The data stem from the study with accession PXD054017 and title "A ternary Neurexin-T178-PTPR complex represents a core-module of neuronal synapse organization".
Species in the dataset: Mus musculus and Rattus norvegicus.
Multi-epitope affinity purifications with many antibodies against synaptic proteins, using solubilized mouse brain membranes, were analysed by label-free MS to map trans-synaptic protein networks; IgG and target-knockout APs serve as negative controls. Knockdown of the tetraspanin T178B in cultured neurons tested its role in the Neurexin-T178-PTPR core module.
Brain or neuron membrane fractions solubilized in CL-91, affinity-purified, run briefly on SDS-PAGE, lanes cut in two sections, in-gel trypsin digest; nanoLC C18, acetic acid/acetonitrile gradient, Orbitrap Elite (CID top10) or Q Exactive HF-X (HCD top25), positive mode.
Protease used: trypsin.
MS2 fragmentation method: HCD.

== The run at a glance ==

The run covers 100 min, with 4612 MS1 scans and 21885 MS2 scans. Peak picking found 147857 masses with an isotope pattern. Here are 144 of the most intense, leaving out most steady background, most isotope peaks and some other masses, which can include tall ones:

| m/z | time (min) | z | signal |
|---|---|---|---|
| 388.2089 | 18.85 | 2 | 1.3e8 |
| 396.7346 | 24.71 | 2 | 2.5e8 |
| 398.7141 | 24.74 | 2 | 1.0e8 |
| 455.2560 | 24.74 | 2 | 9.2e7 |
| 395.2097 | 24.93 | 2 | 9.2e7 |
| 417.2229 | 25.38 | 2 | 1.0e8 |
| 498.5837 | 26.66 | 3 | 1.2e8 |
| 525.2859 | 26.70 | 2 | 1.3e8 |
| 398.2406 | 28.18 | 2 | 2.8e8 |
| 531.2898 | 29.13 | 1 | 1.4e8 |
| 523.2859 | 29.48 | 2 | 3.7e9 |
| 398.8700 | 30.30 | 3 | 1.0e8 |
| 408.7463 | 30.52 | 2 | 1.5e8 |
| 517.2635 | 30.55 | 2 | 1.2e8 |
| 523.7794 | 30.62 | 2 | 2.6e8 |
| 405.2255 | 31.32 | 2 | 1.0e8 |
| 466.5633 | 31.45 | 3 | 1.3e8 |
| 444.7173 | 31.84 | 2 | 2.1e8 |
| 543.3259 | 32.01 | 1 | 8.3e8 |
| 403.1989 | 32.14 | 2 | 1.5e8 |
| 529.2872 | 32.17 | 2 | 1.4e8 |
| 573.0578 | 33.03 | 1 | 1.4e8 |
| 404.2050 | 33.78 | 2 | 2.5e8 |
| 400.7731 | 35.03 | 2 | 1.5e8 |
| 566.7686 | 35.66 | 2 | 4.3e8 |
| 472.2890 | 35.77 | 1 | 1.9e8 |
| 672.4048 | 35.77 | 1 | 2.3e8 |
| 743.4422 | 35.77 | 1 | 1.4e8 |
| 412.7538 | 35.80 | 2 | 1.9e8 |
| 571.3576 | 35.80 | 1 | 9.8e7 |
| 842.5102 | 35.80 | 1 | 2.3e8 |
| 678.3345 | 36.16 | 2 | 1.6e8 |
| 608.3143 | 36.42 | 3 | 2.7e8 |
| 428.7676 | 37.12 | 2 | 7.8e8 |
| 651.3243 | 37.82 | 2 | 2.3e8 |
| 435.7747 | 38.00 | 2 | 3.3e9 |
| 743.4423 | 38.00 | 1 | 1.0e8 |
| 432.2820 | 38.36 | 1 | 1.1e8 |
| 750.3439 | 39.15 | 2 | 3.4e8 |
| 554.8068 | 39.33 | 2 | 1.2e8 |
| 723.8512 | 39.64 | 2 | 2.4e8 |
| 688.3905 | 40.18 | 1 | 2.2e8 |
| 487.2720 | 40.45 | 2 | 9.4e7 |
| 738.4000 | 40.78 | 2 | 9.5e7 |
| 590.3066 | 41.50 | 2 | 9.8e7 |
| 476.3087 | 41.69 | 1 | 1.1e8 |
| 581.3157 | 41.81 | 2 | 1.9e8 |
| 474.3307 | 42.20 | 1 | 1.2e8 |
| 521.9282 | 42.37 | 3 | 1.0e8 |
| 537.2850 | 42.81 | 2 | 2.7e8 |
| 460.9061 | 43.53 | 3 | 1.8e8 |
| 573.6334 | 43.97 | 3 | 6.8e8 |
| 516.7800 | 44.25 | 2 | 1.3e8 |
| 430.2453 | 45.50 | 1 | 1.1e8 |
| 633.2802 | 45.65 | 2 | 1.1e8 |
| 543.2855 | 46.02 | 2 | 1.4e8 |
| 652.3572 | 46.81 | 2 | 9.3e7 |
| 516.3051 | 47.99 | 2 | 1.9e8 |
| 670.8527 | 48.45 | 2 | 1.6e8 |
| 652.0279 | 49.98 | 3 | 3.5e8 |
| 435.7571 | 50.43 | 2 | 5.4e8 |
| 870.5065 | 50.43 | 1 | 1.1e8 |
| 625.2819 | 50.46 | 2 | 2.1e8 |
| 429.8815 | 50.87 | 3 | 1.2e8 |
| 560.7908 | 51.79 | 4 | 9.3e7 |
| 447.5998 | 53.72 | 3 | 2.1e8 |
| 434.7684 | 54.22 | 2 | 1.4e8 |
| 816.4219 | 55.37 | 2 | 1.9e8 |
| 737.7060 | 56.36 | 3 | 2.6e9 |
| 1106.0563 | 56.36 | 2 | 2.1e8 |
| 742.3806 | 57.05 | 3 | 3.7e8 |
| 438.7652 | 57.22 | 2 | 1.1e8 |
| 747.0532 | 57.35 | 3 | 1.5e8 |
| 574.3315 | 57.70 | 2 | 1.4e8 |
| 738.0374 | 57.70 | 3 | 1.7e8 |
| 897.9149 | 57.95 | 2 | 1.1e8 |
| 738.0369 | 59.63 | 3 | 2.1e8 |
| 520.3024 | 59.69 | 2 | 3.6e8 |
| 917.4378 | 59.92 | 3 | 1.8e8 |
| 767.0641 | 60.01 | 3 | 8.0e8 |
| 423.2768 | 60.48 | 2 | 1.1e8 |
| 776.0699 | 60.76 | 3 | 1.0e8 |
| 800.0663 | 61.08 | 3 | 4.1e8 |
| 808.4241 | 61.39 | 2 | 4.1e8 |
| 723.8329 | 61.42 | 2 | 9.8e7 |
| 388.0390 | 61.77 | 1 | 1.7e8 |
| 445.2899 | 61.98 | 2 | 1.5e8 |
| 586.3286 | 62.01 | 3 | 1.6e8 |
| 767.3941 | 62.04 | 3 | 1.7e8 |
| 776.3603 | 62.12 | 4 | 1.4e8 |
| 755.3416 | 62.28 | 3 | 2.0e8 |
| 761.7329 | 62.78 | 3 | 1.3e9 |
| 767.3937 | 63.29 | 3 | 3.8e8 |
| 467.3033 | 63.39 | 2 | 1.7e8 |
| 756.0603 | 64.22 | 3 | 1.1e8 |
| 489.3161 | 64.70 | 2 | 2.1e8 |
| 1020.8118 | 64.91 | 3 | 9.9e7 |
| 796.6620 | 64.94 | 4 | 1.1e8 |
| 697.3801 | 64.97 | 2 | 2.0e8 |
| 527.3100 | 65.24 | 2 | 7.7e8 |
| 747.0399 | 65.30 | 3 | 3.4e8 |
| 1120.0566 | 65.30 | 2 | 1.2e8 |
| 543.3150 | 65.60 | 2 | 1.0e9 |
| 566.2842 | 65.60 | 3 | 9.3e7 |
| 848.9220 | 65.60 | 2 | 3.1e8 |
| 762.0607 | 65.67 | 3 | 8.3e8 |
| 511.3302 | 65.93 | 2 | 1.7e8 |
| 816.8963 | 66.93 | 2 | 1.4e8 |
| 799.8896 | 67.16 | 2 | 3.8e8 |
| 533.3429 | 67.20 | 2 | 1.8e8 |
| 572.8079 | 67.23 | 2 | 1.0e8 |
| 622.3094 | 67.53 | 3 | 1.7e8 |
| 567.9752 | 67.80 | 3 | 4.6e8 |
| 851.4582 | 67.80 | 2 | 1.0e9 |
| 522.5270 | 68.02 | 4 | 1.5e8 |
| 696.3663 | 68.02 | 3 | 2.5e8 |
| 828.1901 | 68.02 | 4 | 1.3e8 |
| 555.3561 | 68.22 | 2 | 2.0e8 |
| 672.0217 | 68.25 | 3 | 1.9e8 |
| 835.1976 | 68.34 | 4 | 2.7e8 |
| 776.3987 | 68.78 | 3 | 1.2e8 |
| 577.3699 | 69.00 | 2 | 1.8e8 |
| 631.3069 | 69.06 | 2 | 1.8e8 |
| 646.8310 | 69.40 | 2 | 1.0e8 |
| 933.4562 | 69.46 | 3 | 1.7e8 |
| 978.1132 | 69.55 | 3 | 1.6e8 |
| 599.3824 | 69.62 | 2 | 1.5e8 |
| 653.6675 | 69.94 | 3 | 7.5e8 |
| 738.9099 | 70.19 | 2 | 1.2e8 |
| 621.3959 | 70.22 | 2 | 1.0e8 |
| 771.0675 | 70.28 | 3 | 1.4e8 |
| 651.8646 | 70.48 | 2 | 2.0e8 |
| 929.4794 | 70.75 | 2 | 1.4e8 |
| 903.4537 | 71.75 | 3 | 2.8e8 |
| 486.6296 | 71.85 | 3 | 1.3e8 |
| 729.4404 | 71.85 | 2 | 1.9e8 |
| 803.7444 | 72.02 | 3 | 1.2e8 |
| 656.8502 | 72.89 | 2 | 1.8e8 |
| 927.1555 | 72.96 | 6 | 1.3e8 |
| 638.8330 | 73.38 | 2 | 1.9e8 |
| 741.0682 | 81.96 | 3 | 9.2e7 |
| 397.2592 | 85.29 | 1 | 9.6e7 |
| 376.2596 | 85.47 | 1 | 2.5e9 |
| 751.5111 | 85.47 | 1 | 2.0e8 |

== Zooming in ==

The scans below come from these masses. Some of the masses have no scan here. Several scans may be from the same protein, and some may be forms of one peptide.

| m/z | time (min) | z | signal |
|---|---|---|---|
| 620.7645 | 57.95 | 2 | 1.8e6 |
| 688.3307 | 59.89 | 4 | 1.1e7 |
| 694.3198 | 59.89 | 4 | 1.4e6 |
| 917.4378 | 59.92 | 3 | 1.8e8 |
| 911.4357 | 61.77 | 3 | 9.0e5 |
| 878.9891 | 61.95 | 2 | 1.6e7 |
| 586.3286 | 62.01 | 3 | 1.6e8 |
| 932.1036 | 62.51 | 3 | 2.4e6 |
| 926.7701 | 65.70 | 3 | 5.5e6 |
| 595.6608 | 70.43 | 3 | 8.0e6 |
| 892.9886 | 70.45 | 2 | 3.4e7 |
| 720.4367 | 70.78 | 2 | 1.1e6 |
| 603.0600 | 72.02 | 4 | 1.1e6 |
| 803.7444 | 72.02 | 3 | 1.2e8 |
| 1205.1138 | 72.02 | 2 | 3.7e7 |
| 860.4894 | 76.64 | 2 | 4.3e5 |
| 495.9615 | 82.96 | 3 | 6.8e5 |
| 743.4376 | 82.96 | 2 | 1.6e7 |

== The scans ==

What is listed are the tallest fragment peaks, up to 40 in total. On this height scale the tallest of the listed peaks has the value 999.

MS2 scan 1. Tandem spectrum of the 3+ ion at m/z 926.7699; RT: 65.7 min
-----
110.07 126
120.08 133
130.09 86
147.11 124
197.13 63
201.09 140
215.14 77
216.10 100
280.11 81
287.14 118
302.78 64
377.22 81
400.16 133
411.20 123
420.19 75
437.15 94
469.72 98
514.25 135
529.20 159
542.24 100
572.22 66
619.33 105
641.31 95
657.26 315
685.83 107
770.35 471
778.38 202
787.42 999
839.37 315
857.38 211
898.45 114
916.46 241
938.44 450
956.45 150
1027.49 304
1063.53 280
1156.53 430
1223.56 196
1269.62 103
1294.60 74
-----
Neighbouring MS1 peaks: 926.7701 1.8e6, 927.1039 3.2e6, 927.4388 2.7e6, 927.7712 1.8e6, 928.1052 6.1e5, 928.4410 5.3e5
Best hit: [Formyl]-AYHEQLSVAEITNAC[Carbamidomethyl]FEPANQMVK
P(correct): 90%
Assignments: 110.07: imm. H, 120.08: imm. F, 130.09: y1-NH3, 147.11: y1, 197.13: internal IT-H2O, 201.09: internal AE, 215.14: internal IT, 216.10: internal TN, 287.14: internal TNA, 377.22: y3, 400.16: b3, 411.20: internal PANQ, 420.19: b7-H2O²⁺, 437.15: internal C[Carbamidomethyl]FE, 469.72: b8-H2O²⁺, 514.25: b9²⁺, 529.20: b4, 542.24: internal PANQM, 619.33: y5, 641.31: internal PANQMV, 657.26: b5, 685.83: b12²⁺, 770.35: b6, 778.38: b14²⁺, 787.42: y7, 839.37: b7-H2O, 857.38: b7, 898.45: y8-H2O, 916.46: y8, 938.44: b8-H2O, 956.45: b8, 1027.49: b9, 1063.53: y9, 1156.53: b10, 1223.56: y10, 1269.62: b11, 1294.60: y11

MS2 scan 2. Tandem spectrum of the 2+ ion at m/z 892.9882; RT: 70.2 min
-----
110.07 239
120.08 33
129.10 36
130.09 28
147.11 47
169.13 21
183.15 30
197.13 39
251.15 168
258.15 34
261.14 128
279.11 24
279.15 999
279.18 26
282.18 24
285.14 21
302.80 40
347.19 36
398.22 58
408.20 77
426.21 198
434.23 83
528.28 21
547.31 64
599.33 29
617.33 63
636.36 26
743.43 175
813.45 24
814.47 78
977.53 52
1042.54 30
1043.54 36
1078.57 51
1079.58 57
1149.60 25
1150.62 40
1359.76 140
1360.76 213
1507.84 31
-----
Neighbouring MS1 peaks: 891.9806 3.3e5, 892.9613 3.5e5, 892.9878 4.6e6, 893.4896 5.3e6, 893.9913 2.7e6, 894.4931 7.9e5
Best hit: [Formyl]-IHFPLATYAPVISAEK
P(correct): 85%
Assignments: 110.07: imm. H, 120.08: imm. F, 129.10: y1-H2O, 130.09: y1-NH3, 147.11: y1, 169.13: internal PV-CO, 197.13: internal PV, 251.15: a2, 258.15: y2-H2O, 261.14: b2-H2O, 279.15: b2, 282.18: internal PLA, 285.14: internal HF, 347.19: y3, 398.22: a3, 408.20: b3-H2O, 426.21: b3, 434.23: y4, 547.31: y5, 617.33: internal PLATYA, 636.36: b5, 743.43: y7, 814.47: y8, 977.53: y9, 1042.54: b9, 1043.54: b9 iso1, 1078.57: y10, 1079.58: y10 iso1, 1149.60: y11, 1359.76: y13, 1360.76: y13 iso1

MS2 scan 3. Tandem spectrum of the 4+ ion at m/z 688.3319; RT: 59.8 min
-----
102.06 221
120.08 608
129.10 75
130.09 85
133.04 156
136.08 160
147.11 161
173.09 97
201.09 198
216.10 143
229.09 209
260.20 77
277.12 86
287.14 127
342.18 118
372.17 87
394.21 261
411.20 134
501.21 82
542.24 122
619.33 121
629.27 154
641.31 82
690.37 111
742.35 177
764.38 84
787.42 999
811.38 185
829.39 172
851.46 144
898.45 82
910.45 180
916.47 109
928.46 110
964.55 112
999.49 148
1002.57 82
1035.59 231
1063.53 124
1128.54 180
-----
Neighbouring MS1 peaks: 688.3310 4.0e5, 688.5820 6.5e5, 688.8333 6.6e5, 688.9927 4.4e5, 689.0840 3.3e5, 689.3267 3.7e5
Compared with scan 1, the neutral mass is about 27.99 Da lighter. The peaks in common include scan 1's y1, y5, y7, y8 and y9. Shifted by that mass: scan 1's b3 to 372.17, b4 to 501.21, b5 to 629.27, b6 to 742.35, b7 to 829.39.
Best hit: AYHEQLSVAEITNAC[Carbamidomethyl]FEPANQMVK
P(correct): 99%
Assignments: 102.06: imm. E, 120.08: imm. F, 129.10: y1-H2O, 130.09: y1-NH3, 133.04: imm. C(cam), 136.08: imm. Y, 147.11: y1, 173.09: internal AE-CO, 201.09: internal AE, 216.10: internal TN, 277.12: internal FE, 287.14: internal TNA, 372.17: b3, 394.21: y7²⁺, 411.20: internal PANQ, 501.21: b4, 542.24: internal PANQM, 619.33: y5, 629.27: b5, 641.31: internal PANQMV, 690.37: y6, 742.35: b6, 764.38: b14²⁺, 787.42: y7, 811.38: b7-H2O, 829.39: b7, 898.45: y8-H2O, 910.45: b8-H2O, 916.47: y8, 928.46: b8, 999.49: b9, 1063.53: y9, 1128.54: b10

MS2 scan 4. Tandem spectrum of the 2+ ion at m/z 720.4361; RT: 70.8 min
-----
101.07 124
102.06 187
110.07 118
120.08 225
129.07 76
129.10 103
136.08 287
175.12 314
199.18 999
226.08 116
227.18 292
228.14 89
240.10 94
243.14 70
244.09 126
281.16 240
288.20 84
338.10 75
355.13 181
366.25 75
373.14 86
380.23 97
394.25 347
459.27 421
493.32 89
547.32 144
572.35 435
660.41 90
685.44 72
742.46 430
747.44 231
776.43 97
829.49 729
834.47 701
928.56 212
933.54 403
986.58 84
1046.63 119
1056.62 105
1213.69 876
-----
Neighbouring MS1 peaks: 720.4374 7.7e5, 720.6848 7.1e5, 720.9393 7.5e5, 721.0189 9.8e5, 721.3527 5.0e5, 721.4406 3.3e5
Best hit: not identified

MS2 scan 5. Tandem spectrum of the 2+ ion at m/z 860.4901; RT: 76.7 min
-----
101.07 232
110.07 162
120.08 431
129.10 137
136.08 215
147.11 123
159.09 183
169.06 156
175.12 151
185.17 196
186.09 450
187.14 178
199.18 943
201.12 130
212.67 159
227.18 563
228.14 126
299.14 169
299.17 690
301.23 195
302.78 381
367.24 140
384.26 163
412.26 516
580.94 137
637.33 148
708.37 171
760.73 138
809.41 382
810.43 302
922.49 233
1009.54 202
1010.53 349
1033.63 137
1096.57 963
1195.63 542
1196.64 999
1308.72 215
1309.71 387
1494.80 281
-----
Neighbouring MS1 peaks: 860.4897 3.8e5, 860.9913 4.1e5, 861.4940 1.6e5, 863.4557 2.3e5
Best hit: LIGQIVSSITASLRFD
P(correct): 99%
Assignments: 101.07: imm. Q, 120.08: imm. F, 186.09: internal GQ, 199.18: a2, 201.12: internal SI, 227.18: b2, 299.17: internal IGQ, 384.26: a4, 412.26: b4, 637.33: y5, 708.37: y6, 809.41: y7, 922.49: y8, 1009.54: y9, 1096.57: y10, 1195.63: y11, 1308.72: y12

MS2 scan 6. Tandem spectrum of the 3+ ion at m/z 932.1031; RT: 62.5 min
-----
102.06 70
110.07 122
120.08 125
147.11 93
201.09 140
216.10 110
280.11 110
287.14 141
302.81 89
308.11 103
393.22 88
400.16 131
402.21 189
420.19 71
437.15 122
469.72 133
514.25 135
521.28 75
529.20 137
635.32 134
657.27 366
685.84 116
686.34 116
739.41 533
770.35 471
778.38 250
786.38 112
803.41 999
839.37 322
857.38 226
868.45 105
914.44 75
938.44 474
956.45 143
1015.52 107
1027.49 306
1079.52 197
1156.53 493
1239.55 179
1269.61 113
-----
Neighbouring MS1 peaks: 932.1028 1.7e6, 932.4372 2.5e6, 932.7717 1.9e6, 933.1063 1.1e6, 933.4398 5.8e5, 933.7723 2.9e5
Relative to scan 1, this peptide measures about 16.00 Da heavier. Shared peaks include that scan's b8, b9, b9²⁺, b10, b11, b12²⁺, b14²⁺ and y1. Shifted by that mass: scan 1's y3 to 393.22, y5 to 635.32, y7 to 803.41, y9 to 1079.52, y10 to 1239.55.
Best hit: [Formyl]-AYHEQLSVAEITNAC[Carbamidomethyl]FEPANQM[Oxidation]VK
P(correct): 90%
Assignments: 102.06: imm. E, 110.07: imm. H, 120.08: imm. F, 147.11: y1, 201.09: internal AE, 216.10: internal TN, 280.11: internal C[Carbamidomethyl]F-CO, 287.14: internal TNA, 308.11: internal C[Carbamidomethyl]F, 393.22: y3, 400.16: b3, 402.21: y7²⁺, 420.19: b7-H2O²⁺, 437.15: internal C[Carbamidomethyl]FE, 469.72: b8-H2O²⁺, 514.25: b9²⁺, 521.28: y4, 529.20: b4, 635.32: y5, 657.27: b5, 685.84: b12²⁺, 686.34: b12²⁺ iso1, 739.41: y7-CH4SO, 770.35: b6, 778.38: b14²⁺, 786.38: y7-NH3, 803.41: y7, 839.37: b7-H2O, 857.38: b7, 868.45: y8-CH4SO, 914.44: y8-H2O, 938.44: b8-H2O, 956.45: b8, 1015.52: y9-CH4SO, 1027.49: b9, 1079.52: y9, 1156.53: b10, 1239.55: y10, 1269.61: b11

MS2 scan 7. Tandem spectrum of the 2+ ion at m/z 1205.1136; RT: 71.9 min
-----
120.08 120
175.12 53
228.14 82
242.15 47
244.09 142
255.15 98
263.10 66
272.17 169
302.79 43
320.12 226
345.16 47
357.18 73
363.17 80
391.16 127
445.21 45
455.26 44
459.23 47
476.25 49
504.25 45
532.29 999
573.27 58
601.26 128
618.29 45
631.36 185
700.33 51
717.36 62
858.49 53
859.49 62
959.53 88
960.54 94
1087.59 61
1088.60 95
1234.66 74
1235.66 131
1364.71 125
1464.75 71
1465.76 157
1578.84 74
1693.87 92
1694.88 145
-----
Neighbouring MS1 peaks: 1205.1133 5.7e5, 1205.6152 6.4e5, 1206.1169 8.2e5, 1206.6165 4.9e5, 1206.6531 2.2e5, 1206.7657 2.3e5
Best hit: FDGALNVDLTEFQTNLVPYPR
P(correct): 99%
Assignments: 120.08: imm. F, 175.12: y1, 228.14: internal LN, 242.15: internal GAL, 244.09: internal DGA, 255.15: y2-NH3, 263.10: b2, 272.17: y2, 320.12: b3, 357.18: internal DGAL, 363.17: a4, 391.16: b4, 476.25: a5, 504.25: b5, 532.29: y4, 601.26: b6-NH3, 618.29: b6, 631.36: y5, 700.33: b7-NH3, 717.36: b7, 858.49: y7, 959.53: y8, 960.54: y8 iso1, 1087.59: y9, 1234.66: y10, 1464.75: y12

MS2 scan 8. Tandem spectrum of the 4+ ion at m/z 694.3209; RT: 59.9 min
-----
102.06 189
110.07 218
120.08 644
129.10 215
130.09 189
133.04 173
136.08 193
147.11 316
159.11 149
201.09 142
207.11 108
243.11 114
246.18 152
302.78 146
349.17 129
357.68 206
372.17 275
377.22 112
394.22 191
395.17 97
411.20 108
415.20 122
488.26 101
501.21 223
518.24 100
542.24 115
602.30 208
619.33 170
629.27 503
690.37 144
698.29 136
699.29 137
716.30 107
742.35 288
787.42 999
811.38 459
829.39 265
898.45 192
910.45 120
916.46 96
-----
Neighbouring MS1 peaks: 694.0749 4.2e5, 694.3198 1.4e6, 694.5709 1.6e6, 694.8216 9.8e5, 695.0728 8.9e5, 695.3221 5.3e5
Against scan 3, the neutral mass is about 23.96 Da heavier. Recurring here: scan 3's b5, b6, b7, y1, y5, y7, y7²⁺ and y8.
Best hit: AYHEQLSVAEITNAC[Carbamidomethyl]FEPANQMVK and an aluminium ion in place of three protons (+23.958 Da), position not fixed by the fragments
P(correct): 90%
Assignments: 102.06: imm. E, 110.07: imm. H, 120.08: imm. F, 129.10: y1-H2O, 130.09: y1-NH3, 133.04: imm. C(cam), 136.08: imm. Y, 147.11: y1, 207.11: a2, 243.11: internal NQ, 246.18: y2, 372.17: b3, 377.22: y3, 394.22: y7²⁺, 395.17: internal HEQ, 411.20: internal PANQ, 415.20: b7²⁺, 488.26: y4-NH3, 501.21: b4, 542.24: internal PANQM, 602.30: y5-NH3, 619.33: y5, 629.27: b5, 742.35: b6, 787.42: y7, 811.38: b7-H2O, 829.39: b7, 898.45: y8-H2O, 910.45: b8-H2O, 916.46: y8

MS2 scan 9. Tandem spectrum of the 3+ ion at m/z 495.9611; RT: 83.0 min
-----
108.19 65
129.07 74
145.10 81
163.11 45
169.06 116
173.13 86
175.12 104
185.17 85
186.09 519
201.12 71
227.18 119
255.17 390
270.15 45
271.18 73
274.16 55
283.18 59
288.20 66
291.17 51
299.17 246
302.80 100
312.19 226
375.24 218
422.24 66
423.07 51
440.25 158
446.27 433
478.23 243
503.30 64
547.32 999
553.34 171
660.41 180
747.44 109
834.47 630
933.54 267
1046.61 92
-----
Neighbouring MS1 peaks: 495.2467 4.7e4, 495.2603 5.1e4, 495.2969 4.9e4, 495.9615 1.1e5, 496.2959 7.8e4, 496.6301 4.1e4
Best hit: [Formyl]-LIGQIVSSITASLR
P(correct): 85%
Assignments: 173.13: internal SI-CO, 175.12: y1, 186.09: internal GQ, 201.12: internal SI, 227.18: a2, 255.17: b2, 271.18: y2-NH3, 274.16: y5²⁺, 288.20: y2, 299.17: internal IGQ, 312.19: b3, 375.24: y3, 422.24: b4-H2O, 440.25: b4, 446.27: y4, 547.32: y5, 553.34: b5, 660.41: y6, 747.44: y7, 834.47: y8, 933.54: y9, 1046.61: y10

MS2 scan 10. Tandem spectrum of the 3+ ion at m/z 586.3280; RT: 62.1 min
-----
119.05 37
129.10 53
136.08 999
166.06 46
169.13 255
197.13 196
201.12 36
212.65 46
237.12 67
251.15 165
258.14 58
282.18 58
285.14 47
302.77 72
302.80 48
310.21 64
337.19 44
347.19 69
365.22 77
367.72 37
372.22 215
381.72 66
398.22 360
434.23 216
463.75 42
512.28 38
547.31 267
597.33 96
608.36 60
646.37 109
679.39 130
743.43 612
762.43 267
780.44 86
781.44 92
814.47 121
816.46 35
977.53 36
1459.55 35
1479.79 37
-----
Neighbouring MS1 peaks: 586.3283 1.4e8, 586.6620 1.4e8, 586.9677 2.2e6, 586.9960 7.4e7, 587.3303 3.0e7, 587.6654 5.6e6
Against scan 2, this peptide measures about 28.00 Da lighter. Shared peaks include that scan's y3, y4, y5, y7, y8 and y9. Moved by the same mass: that scan's b2 to 251.15, b3 to 398.22, b5 to 608.36.
Best hit: IHFPLATYAPVISAEK
P(correct): 99%
Assignments: 129.10: y1-H2O, 136.08: imm. Y, 169.13: internal PV-CO, 197.13: internal PV, 201.12: internal IS, 251.15: b2, 258.14: y2-H2O, 282.18: internal PLA, 285.14: internal HF, 310.21: internal PVI, 347.19: y3, 372.22: y7²⁺, 381.72: b7-H2O²⁺, 398.22: b3, 434.23: y4, 547.31: y5, 597.33: internal PVISAE, 608.36: b5, 646.37: y6, 679.39: b6, 743.43: y7, 762.43: b7-H2O, 780.44: b7, 814.47: y8, 977.53: y9

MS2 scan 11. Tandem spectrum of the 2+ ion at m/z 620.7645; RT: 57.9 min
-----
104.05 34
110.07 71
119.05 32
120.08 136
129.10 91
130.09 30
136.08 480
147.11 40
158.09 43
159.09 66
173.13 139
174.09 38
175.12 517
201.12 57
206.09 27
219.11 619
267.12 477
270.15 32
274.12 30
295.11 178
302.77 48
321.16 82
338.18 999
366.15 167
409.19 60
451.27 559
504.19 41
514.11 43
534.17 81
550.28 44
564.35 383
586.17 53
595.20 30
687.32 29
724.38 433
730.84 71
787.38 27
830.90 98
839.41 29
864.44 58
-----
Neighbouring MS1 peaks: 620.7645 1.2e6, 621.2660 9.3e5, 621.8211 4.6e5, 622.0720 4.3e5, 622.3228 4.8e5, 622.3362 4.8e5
Best hit: YMAC[Trioxidation]C[Carbamidomethyl]LLYR
P(correct): 90%
Assignments: 104.05: imm. M, 136.08: imm. Y, 158.09: y1-NH3, 175.12: y1, 267.12: a2, 274.12: internal C[Carbamidomethyl]L, 295.11: b2, 321.16: y2-NH3, 338.18: y2, 366.15: b3, 451.27: y3, 514.11: internal MAC[Trioxidation]C[Carbamidomethyl], 564.35: y4, 724.38: y5

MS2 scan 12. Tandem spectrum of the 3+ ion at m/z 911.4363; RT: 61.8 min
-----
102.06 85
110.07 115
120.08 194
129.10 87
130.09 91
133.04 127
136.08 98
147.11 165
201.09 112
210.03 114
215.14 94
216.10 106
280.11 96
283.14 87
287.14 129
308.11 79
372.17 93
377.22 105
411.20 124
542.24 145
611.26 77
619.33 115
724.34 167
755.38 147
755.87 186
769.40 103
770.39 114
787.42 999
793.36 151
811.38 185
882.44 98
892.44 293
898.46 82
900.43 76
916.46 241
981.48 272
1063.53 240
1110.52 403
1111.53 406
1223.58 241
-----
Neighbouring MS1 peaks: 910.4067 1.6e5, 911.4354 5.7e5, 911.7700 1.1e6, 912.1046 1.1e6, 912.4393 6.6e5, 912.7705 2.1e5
Compared with scan 3, this peptide measures about 18.01 Da lighter. The peaks in common include scan 3's b3, y1, y5, y7, y8 and y9. Shifted by that mass: scan 3's b5 to 611.26, b6 to 724.34, b7 to 811.38, b9 to 981.48, b10 to 1110.52.
Best hit: AYHE[Dehydrated]QLSVAEITNAC[Carbamidomethyl]FEPANQMVK
P(correct): 85%
Assignments: 102.06: imm. E, 110.07: imm. H, 120.08: imm. F, 129.10: y1-H2O, 130.09: y1-NH3, 133.04: imm. C(cam), 136.08: imm. Y, 147.11: y1, 201.09: internal AE, 215.14: internal IT, 216.10: internal TN, 280.11: internal C[Carbamidomethyl]F-CO, 283.14: internal PAN, 287.14: internal TNA, 308.11: internal C[Carbamidomethyl]F, 372.17: b3, 377.22: y3, 411.20: internal PANQ, 542.24: internal PANQM, 611.26: b5, 619.33: y5, 724.34: b6, 755.38: b14²⁺, 755.87: b14²⁺ iso1, 770.39: y7-NH3, 787.42: y7, 793.36: b7-H2O, 811.38: b7, 892.44: b8-H2O, 898.46: y8-H2O, 916.46: y8, 981.48: b9, 1063.53: y9, 1110.52: b10, 1111.53: b10 iso1

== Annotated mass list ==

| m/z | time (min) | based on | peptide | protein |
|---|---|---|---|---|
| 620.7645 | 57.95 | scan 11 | YMAC[Trioxidation]C[Carbamidomethyl]LLYR | Tuba1a (or a close relative) |
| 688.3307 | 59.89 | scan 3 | AYHEQLSVAEITNAC[Carbamidomethyl]FEPANQMVK | Tuba1a (or a close relative) |
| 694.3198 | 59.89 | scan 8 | AYHEQLSVAEITNAC[Carbamidomethyl]FEPANQMVK + an aluminium ion in place of three protons (+23.958 Da) (site open) | Tuba1a (or a close relative) |
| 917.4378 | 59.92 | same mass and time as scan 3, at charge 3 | AYHEQLSVAEITNAC[Carbamidomethyl]FEPANQMVK | Tuba1a (or a close relative) |
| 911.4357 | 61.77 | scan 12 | AYHE[Dehydrated]QLSVAEITNAC[Carbamidomethyl]FEPANQMVK | Tuba1a (or a close relative) |
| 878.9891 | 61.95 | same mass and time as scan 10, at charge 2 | IHFPLATYAPVISAEK | Tuba1a (or a close relative) |
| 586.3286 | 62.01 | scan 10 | IHFPLATYAPVISAEK | Tuba1a (or a close relative) |
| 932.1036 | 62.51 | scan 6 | [Formyl]-AYHEQLSVAEITNAC[Carbamidomethyl]FEPANQM[Oxidation]VK | Tuba1a (or a close relative) |
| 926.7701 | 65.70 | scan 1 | [Formyl]-AYHEQLSVAEITNAC[Carbamidomethyl]FEPANQMVK | Tuba1a (or a close relative) |
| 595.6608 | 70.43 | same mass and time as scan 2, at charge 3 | [Formyl]-IHFPLATYAPVISAEK | Tuba1a (or a close relative) |
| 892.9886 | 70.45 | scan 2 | [Formyl]-IHFPLATYAPVISAEK | Tuba1a (or a close relative) |
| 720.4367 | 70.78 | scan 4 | unknown | - |
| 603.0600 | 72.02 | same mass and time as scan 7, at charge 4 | FDGALNVDLTEFQTNLVPYPR | Tuba1a (or a close relative) |
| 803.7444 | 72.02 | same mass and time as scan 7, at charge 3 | FDGALNVDLTEFQTNLVPYPR | Tuba1a (or a close relative) |
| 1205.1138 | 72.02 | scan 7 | FDGALNVDLTEFQTNLVPYPR | Tuba1a (or a close relative) |
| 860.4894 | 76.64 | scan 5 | LIGQIVSSITASLRFD | Tuba1a (or a close relative) |
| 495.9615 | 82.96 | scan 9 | [Formyl]-LIGQIVSSITASLR | Tuba1a (or a close relative) |
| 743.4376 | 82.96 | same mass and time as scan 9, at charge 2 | [Formyl]-LIGQIVSSITASLR | Tuba1a (or a close relative) |

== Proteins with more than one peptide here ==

- Scans 1, 2, 3, 5, 6, 7, 8, 9, 10, 11 and 12: 6 peptides of Tubulin alpha-1A chain (Tuba1a, P68369, Mus musculus). These scans cover residues 230-304 and 312-320 of its 451 residues. Each could also come from a close relative.